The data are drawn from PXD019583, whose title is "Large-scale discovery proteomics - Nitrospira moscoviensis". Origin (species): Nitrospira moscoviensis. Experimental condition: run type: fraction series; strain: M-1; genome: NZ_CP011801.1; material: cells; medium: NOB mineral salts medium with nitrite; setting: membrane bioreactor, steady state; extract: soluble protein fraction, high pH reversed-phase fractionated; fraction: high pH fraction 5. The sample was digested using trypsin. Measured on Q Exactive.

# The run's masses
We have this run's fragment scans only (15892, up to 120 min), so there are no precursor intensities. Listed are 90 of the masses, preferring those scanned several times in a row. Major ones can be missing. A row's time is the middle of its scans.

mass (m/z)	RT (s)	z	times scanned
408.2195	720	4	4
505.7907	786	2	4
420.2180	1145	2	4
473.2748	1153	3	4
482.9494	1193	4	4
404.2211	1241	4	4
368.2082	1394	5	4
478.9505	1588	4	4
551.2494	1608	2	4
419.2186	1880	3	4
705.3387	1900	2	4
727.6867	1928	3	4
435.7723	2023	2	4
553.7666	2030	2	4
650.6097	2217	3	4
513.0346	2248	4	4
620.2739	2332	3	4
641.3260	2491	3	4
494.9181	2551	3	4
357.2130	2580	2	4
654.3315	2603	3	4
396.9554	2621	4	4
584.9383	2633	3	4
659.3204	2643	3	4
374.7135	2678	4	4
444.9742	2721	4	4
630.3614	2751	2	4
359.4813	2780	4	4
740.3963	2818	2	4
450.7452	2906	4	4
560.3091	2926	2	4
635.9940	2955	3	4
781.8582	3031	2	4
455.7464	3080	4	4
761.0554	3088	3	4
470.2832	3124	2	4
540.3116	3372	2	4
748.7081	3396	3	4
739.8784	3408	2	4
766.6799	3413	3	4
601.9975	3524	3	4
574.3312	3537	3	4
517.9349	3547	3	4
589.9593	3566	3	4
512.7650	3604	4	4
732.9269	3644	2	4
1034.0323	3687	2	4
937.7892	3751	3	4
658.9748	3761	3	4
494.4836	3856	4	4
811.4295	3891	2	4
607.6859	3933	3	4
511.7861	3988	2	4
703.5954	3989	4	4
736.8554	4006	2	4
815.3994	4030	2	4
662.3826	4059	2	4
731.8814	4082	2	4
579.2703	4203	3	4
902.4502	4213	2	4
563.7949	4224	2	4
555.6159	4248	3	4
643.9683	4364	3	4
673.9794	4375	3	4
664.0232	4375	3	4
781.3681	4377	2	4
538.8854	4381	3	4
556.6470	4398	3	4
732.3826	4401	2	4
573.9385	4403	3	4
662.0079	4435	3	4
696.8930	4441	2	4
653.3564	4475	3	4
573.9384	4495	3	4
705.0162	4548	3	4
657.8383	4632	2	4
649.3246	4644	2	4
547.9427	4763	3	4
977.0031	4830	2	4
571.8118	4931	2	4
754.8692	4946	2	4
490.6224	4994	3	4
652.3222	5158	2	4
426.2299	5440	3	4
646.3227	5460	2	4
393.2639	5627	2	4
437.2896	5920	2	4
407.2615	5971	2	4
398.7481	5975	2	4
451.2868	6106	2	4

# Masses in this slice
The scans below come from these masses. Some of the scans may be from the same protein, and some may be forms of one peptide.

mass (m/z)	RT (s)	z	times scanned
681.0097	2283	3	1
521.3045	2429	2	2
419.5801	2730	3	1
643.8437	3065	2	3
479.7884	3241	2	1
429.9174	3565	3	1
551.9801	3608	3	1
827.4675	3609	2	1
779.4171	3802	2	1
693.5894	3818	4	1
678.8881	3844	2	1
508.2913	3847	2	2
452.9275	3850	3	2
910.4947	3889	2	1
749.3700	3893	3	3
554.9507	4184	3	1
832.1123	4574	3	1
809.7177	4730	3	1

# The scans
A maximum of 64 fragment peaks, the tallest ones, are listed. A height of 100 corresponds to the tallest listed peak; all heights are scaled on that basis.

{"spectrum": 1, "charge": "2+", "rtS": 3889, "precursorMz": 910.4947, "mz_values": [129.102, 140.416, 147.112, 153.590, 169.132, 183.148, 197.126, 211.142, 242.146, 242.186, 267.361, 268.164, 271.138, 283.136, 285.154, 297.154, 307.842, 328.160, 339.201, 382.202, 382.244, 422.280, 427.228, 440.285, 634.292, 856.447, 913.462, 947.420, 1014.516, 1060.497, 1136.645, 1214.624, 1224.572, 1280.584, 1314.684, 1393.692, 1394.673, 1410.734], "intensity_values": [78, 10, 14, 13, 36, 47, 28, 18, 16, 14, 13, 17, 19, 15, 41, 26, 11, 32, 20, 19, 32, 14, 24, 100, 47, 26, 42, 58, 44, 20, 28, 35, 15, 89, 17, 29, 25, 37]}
Peptide candidates:
  AGAPLPVSLTGPNQDALAK - strong, 90%
Protein: Formate--tetrahydrofolate ligase (fhs, A0A0K2GHY3)
Explained peaks:
  147.112 y1
  856.447 y8
  913.462 y9
  1014.516 y10
  1214.624 y12
  297.154 b4
  129.102 y1-H2O

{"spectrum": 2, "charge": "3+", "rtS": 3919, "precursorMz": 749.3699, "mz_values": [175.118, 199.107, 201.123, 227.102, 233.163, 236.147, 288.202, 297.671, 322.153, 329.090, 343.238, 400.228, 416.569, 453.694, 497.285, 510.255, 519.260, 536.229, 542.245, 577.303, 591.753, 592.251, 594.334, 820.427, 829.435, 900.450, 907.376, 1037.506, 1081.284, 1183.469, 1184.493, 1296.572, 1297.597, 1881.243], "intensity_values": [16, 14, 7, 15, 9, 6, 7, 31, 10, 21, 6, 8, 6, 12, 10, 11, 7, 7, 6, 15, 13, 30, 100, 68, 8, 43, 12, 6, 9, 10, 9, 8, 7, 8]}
Peptide candidates:
  QGC[+57.0215]LEAHQFELLPEPPPQR - strong, 90%
Protein: Glutamate synthase [NADPH] small chain (gltD, A0A0K2GGQ9)
Explained peaks:
  175.118 y1
  400.228 y3
  497.285 y4
  594.334 y5
  297.671 y5^2+
  820.427 y7
  577.303 y5-NH3
  329.090 b3-NH3
  907.376 b8-NH3
  453.694 b8-H2O^2+
  1183.469 b10-NH3
  591.753 b10-H2O^2+
  1296.572 b11-NH3
  199.107 internal-PE-CO
  227.102 internal-PE

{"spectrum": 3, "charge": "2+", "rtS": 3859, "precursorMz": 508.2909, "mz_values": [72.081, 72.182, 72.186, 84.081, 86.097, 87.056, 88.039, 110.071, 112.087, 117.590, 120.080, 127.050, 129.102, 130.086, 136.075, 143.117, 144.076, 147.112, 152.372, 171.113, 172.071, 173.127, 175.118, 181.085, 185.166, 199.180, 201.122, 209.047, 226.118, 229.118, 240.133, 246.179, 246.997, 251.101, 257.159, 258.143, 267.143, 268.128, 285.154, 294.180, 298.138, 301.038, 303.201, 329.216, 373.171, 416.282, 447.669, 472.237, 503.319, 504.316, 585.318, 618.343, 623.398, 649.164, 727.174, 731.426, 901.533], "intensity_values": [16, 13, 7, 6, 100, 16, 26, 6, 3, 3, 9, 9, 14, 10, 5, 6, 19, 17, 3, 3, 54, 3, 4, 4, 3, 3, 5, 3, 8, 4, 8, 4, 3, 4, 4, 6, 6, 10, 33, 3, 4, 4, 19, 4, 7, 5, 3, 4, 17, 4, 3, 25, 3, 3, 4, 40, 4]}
Peptide candidates:
  NGLLDSLGVK - very strong, 99%
Protein: Glutamate synthase [NADPH] small chain (gltD, A0A0K2GGQ9)
Explained peaks:
  147.112 y1
  246.179 y2
  303.201 y3
  416.282 y4
  503.319 y5
  618.343 y6
  731.426 y7
  901.533 y9
  172.071 b2
  285.154 b3
  129.102 y1-H2O
  130.086 y1-NH3
  267.143 b3-H2O
  268.128 b3-NH3
  87.056 a1
  144.076 a2
  257.159 a3
  143.117 internal-GL-CO
  171.113 internal-GL
  173.127 internal-SL-CO
  201.122 internal-SL
  229.118 internal-LD
  240.133 internal-SLG-H2O
  258.143 internal-SLG
  373.171 internal-DSLG
  72.081 immonium V
  84.081 immonium K-NH3
  86.097 immonium L/I
  88.039 immonium D

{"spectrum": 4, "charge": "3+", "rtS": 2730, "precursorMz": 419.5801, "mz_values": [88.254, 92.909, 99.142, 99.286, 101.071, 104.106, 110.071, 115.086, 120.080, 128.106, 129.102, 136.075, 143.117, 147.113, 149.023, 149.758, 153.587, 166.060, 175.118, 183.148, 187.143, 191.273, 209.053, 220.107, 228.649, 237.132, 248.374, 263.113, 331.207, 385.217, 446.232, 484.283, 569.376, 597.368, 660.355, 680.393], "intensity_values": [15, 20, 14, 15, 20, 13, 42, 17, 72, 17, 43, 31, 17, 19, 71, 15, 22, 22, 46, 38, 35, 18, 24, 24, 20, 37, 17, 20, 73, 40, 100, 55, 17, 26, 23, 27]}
Peptide candidates:
  LRDVITIDGVR - very strong, 99%
Protein: Bifunctional Phosphomannomutase/phosphoglucomutase (manB, A0A0K2GFY5)
Explained peaks:
  175.118 y1
  331.207 y3
  446.232 y4
  660.355 y6
  385.217 b3
  484.283 b4
  597.368 b5
  569.376 a5

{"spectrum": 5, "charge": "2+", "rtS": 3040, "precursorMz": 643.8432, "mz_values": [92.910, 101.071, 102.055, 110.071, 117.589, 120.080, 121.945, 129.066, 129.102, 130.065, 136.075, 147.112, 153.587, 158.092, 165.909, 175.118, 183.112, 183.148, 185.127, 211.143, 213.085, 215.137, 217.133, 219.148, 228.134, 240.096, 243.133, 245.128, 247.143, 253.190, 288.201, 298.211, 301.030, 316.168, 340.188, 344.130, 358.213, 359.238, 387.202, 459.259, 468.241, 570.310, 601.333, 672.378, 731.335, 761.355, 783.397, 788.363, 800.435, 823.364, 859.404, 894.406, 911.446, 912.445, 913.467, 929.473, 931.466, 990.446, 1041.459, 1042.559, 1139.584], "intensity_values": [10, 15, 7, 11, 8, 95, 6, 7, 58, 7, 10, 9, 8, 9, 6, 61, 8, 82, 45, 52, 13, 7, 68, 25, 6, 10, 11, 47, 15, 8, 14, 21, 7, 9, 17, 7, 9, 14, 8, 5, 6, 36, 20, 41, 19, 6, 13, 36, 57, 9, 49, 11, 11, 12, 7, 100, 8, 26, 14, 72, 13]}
Peptide candidates:
  FPLEQANQALR - very strong, 99%
Protein: alcohol dehydrogenase (adh, A0A0K2GJZ1)
Explained peaks:
  175.118 y1
  288.201 y2
  359.238 y3
  601.333 y5
  672.378 y6
  800.435 y7
  929.473 y8
  1042.559 y9
  570.310 y10^2+
  245.128 b2
  358.213 b3
  158.092 y1-NH3
  783.397 y7-NH3
  912.445 y8-NH3
  217.133 a2
  183.148 internal-PL-CO
  185.127 internal-AL
  211.143 internal-PL
  215.137 internal-LE-CO
  243.133 internal-LE
  340.188 internal-PLE
  468.241 internal-PLEQ
  101.071 immonium Q
  102.055 immonium E
  120.080 immonium F

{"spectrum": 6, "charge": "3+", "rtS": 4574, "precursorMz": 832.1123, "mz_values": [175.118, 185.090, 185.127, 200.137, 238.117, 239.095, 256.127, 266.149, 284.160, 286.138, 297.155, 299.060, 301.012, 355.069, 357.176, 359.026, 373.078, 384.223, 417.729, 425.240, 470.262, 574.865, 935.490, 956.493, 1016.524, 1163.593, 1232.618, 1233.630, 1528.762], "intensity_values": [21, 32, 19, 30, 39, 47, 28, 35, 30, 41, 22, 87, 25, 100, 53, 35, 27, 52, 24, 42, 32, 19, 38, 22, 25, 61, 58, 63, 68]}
Peptide candidates:
  GLDALLPSAKPAQPAEGAEVQYLR - strong, 90%
Protein: Chromosomal partitioning protein ParB (parB, A0A0K2G720)
Explained peaks:
  175.118 y1
  935.490 y8
  1232.618 y11
  1528.762 y14
  956.493 y18^2+
  286.138 b3
  357.176 b4
  470.262 b5
  238.117 internal-PSA-H2O
  256.127 internal-PSA
  297.155 internal-PAQ
  384.223 internal-PSAK
  1233.630 y11 13C

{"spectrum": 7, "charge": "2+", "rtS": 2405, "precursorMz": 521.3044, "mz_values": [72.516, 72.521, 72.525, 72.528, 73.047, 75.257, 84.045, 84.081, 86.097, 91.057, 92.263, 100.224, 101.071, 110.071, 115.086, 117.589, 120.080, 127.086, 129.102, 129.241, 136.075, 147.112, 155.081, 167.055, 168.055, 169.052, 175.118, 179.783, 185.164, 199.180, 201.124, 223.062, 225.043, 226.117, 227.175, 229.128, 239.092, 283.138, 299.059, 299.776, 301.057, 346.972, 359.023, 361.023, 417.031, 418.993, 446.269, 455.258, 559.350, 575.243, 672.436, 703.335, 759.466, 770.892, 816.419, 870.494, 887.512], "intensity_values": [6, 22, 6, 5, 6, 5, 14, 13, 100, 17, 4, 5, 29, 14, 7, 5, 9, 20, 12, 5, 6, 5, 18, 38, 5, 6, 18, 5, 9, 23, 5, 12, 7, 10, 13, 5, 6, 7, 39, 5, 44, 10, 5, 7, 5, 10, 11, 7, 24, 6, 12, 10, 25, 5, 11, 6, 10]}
Peptide candidates:
  GPQSLITVAR - very strong, 99%
Protein: J domain-containing protein (NITMOv2_1492, A0A0K2GAF3)
Explained peaks:
  175.118 y1
  446.269 y4
  559.350 y5
  672.436 y6
  759.466 y7
  887.512 y8
  155.081 b2
  283.138 b3
  229.128 y2-NH3
  870.494 y8-NH3
  127.086 a2
  84.045 immonium Q-NH3
  86.097 immonium L/I
  101.071 immonium Q

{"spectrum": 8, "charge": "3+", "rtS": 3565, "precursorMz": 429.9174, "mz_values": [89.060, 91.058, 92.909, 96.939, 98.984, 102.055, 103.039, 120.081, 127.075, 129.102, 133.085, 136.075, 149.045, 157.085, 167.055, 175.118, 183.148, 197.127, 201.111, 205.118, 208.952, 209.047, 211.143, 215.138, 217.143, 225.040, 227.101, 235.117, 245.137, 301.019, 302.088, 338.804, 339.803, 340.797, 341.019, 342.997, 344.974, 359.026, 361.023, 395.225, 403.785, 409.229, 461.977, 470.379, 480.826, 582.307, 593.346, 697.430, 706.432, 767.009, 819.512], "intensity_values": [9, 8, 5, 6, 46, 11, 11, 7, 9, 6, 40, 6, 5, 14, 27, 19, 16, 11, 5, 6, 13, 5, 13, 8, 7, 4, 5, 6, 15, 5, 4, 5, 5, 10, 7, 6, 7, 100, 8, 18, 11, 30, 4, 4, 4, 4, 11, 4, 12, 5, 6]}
Peptide candidates:
  ELEPLLAIPHR - very strong, 99%
Protein: J domain-containing protein (NITMOv2_1492, A0A0K2GAF3)
Explained peaks:
  175.118 y1
  409.229 y3
  205.118 y3^2+
  593.346 y5
  706.432 y6
  819.512 y7
  582.307 b5
  102.055 a1
  215.138 a2

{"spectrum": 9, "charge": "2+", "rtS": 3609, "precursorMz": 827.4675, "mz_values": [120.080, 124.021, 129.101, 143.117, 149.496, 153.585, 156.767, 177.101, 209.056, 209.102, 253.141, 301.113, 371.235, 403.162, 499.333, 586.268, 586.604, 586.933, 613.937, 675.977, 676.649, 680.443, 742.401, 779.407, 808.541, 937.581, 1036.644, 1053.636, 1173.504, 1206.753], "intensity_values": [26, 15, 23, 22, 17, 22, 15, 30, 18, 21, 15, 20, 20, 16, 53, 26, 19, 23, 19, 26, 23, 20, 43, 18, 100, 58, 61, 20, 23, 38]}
Peptide candidates:
  GFNEGLVEPVLPVRK - strong, 90%
Protein: Glutamate synthase [NADPH] small chain (gltD, A0A0K2GGQ9)
Explained peaks:
  499.333 y4
  808.541 y7
  937.581 y8
  1036.644 y9
  1206.753 y11
  129.101 y1-H2O
  177.101 a2
  301.113 internal-NEG
  120.080 immonium F

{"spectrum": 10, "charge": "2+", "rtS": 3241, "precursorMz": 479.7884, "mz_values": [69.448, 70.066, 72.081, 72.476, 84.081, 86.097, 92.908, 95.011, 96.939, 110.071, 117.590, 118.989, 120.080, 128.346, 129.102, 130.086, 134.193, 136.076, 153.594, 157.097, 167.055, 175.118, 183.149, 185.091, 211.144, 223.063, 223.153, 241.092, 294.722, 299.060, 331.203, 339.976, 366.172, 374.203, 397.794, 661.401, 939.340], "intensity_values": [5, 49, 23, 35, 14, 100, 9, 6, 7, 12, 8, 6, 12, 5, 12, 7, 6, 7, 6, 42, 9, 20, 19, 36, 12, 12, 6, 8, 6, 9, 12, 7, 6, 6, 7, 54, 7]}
Peptide candidates:
  SPLPIYLR - moderate, 80%
Protein: asparagine synthase (glutamine-hydrolyzing) (asnB, A0A0K2GGP6), if the peptide is right
Explained peaks:
  175.118 y1
  661.401 y5
  331.203 y5^2+
  185.091 b2
  157.097 a2
  183.149 internal-PL-CO
  211.144 internal-PL
  70.066 immonium P
  86.097 immonium L/I
  136.076 immonium Y

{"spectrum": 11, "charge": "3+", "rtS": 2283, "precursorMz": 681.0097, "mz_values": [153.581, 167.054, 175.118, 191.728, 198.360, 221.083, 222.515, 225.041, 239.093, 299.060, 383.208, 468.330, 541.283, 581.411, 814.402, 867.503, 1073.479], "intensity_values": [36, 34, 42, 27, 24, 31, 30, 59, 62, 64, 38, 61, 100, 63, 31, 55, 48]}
Peptide candidates:
  RVVIIGGGDTGSDC[+57.0215]LGTAHR - strong, 90%
Protein: Glutamate synthase [NADPH] small chain (gltD, A0A0K2GGQ9)
Explained peaks:
  175.118 y1
  383.208 y3
  541.283 y5
  814.402 y7
  1073.479 y10
  468.330 b4
  581.411 b5
  867.503 b9

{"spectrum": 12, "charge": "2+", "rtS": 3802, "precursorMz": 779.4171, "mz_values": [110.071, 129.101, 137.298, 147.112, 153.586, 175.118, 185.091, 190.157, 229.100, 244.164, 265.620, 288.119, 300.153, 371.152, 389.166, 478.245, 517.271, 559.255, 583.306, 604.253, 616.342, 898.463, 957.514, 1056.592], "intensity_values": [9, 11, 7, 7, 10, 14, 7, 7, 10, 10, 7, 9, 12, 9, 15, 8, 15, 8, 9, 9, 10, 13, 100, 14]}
Peptide candidates:
  TTGEIVPMIVPSSAR - strong, 90%
Protein: TPM domain-containing protein (NITMOv2_4638, A0A0K2GJI0)
Explained peaks:
  175.118 y1
  517.271 y5
  616.342 y6
  957.514 y9
  1056.592 y10
  389.166 b4
  185.091 b2-H2O
  371.152 b4-H2O
  583.306 b6-H2O
  229.100 internal-PM
  288.119 internal-TGE
  300.153 internal-GEI

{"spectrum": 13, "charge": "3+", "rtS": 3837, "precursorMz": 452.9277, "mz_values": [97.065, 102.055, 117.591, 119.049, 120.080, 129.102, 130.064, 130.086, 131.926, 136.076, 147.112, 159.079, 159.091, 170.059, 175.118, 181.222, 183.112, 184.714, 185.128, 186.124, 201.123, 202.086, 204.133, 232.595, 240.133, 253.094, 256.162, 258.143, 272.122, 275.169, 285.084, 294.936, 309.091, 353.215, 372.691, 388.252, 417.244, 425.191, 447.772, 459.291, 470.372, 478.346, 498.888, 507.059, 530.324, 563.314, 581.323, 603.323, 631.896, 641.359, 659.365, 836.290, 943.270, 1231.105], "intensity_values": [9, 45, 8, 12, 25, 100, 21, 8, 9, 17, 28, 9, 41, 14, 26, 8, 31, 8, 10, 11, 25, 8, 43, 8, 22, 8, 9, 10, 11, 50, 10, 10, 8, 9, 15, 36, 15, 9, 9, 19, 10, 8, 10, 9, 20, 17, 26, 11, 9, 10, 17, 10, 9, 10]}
Peptide candidates:
  EVEKLVEAALAGK - very strong, 99%
Protein: Chromosomal partitioning protein ParB (parB, A0A0K2G720)
Explained peaks:
  147.112 y1
  204.133 y2
  275.169 y3
  388.252 y4
  459.291 y5
  530.324 y6
  659.365 y7
  129.102 y1-H2O
  130.086 y1-NH3
  186.124 y2-H2O
  258.143 y3-NH3
  641.359 y7-H2O
  581.323 b5-H2O
  102.055 a1
  201.123 a2
  256.162 internal-AAL
  272.122 internal-EAA

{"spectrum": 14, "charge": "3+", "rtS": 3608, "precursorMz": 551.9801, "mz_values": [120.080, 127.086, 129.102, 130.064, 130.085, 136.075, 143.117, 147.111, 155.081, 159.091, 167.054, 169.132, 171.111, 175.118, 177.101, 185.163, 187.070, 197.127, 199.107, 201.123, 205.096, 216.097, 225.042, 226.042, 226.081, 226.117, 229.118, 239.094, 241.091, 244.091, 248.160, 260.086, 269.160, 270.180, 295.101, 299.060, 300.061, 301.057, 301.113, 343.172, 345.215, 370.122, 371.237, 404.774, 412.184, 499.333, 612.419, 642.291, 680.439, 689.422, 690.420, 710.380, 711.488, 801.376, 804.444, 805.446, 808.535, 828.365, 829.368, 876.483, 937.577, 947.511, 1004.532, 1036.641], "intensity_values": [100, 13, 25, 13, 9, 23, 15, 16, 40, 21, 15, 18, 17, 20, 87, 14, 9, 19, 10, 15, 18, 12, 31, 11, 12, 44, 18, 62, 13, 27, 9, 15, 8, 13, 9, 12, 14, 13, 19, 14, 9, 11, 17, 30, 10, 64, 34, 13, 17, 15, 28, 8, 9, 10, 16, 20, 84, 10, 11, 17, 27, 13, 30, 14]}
Same neutral mass as scan 9, at another charge and at about the same time. Shared peaks include that scan's y4, y7, y8 and y9.
Peptide candidates:
  GFNEGLVEPVLPVRK - very strong, 99%
Protein: Glutamate synthase [NADPH] small chain (gltD, A0A0K2GGQ9)
Explained peaks:
  147.111 y1
  499.333 y4
  612.419 y5
  711.488 y6
  808.535 y7
  404.774 y7^2+
  937.577 y8
  1036.641 y9
  205.096 b2
  129.102 y1-H2O
  130.085 y1-NH3
  829.368 b8-NH3
  177.101 a2
  270.180 internal-GLV
  301.113 internal-NEG
  120.080 immonium F

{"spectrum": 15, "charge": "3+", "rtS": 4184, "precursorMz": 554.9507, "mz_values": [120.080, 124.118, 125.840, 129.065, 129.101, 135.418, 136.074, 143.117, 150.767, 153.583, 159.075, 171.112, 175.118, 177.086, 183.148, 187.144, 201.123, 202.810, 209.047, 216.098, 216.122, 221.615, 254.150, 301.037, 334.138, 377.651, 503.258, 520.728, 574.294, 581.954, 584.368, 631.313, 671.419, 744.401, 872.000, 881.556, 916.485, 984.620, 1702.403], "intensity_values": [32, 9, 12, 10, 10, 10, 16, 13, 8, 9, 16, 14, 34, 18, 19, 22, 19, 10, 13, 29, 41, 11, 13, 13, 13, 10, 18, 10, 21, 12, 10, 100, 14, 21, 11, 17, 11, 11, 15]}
Peptide candidates:
  SQFDAVGLTLGAEQAR - strong, 90%
Protein: Glutamate synthase [NADPH] small chain (gltD, A0A0K2GGQ9)
Explained peaks:
  175.118 y1
  503.258 y4
  574.294 y5
  631.313 y6
  744.401 y7
  216.098 b2
  334.138 internal-FDA
  120.080 immonium F

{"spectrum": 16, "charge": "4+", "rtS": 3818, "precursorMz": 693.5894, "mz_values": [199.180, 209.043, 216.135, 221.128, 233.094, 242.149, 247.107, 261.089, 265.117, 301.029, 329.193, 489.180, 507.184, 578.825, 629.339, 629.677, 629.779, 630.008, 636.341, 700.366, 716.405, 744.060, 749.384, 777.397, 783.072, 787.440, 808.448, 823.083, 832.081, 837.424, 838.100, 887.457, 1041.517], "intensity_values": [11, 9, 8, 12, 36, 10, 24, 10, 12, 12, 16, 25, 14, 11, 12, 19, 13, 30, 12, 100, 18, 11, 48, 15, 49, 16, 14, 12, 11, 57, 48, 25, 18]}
Peptide candidates:
  EMYTFPDRDGTSLTLRPEGTAGTVR selected as M+1 - strong, 90%
Protein: Histidine--tRNA ligase (hisS, A0A0K2GJW2)
Explained peaks:
  887.457 y9
  578.825 y11^2+
  629.339 y12^2+
  808.448 y16^2+
  629.677 y18^3+
  700.366 y20^3+
  749.384 y21^3+
  783.072 y22^3+
  837.424 y23^3+
  261.089 b2
  1041.517 y20-NH3^2+
  507.184 b4-H2O
  233.094 a2
  247.107 internal-YT-H2O
  265.117 internal-YT
  630.008 y18^3+ 13C

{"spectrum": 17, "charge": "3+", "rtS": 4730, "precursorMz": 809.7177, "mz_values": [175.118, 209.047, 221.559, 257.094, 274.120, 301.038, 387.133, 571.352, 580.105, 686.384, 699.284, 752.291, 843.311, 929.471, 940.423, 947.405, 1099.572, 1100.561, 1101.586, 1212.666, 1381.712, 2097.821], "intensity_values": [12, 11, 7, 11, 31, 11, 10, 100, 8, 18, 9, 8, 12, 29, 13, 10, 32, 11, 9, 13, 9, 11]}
Peptide candidates:
  LC[+57.0215]PAPC[+57.0215]EGAC[+57.0215]VLGINEDPVSIR - strong, 90%
Protein: Glutamate synthase [NADPH] small chain (gltD, A0A0K2GGQ9)
Explained peaks:
  175.118 y1
  571.352 y5
  686.384 y6
  929.471 y8
  1099.572 y10
  1212.666 y11
  274.120 b2
  699.284 b6
  387.133 internal-PC[+57.0215]E

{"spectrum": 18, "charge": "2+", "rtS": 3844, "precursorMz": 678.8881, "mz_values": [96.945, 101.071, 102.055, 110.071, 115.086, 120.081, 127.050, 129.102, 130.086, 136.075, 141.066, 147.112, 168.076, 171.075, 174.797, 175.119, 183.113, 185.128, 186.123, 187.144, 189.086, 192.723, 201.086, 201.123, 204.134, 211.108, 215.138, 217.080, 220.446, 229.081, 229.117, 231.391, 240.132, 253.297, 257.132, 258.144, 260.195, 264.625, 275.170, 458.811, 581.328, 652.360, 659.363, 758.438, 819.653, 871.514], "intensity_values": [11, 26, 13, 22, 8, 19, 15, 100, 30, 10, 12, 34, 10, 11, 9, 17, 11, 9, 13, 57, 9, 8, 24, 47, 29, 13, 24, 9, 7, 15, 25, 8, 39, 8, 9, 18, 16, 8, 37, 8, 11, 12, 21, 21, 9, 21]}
The same neutral mass as scan 13, in a different charge state and at about the same time. Recurring here: scan 13's y1, y2, y3 and y7.
Peptide candidates:
  EVEKLVEAALAGK - very strong, 99%
Protein: Chromosomal partitioning protein ParB (parB, A0A0K2G720)
Explained peaks:
  147.112 y1
  204.134 y2
  275.170 y3
  659.363 y7
  758.438 y8
  871.514 y9
  229.117 b2
  129.102 y1-H2O
  130.086 y1-NH3
  186.123 y2-H2O
  258.144 y3-NH3
  211.108 b2-H2O
  581.328 b5-H2O
  102.055 a1
  201.123 a2

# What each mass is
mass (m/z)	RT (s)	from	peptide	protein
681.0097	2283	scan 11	RVVIIGGGDTGSDC[+57.0215]LGTAHR	gltD
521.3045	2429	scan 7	GPQSLITVAR	J domain-containing protein (A0A0K2GAF3)
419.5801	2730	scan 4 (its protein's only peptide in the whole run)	LRDVITIDGVR	manB (rests on one peptide)
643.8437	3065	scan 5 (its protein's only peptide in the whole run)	FPLEQANQALR	adh (rests on one peptide)
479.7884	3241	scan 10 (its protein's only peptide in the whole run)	SPLPIYLR (uncertain)	asnB, if the peptide is right (rests on one peptide)
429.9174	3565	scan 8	ELEPLLAIPHR	J domain-containing protein (A0A0K2GAF3)
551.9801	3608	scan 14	GFNEGLVEPVLPVRK	gltD
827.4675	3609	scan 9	GFNEGLVEPVLPVRK	gltD
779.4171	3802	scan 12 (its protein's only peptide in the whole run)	TTGEIVPMIVPSSAR	TPM domain-containing protein (A0A0K2GJI0) (rests on one peptide)
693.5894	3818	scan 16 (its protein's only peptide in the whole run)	EMYTFPDRDGTSLTLRPEGTAGTVR selected as M+1	hisS (rests on one peptide)
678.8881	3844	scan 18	EVEKLVEAALAGK	parB
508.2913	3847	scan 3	NGLLDSLGVK	gltD
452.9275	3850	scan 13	EVEKLVEAALAGK	parB
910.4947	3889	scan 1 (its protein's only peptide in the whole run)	AGAPLPVSLTGPNQDALAK	fhs (rests on one peptide)
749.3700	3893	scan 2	QGC[+57.0215]LEAHQFELLPEPPPQR	gltD
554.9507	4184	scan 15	SQFDAVGLTLGAEQAR	gltD
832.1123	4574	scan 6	GLDALLPSAKPAQPAEGAEVQYLR	parB
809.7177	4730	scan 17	LC[+57.0215]PAPC[+57.0215]EGAC[+57.0215]VLGINEDPVSIR	gltD

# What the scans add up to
- Scans 2, 3, 9, 11, 14, 15 and 17: 6 peptides of Glutamate synthase [NADPH] small chain (gltD, A0A0K2GGQ9). These scans cover residues 98-119, 129-143, 229-244, 286-324 and 407-416 of its 478 residues.
- Scans 6, 13 and 18: 2 peptides of Chromosomal partitioning protein ParB (parB, A0A0K2G720). These scans cover residues 9-32 and 213-225 of its 282 residues.
- Scans 7 and 8: 2 peptides of J domain-containing protein (NITMOv2_1492, A0A0K2GAF3). These scans cover residues 110-119 and 199-209 of its 289 residues.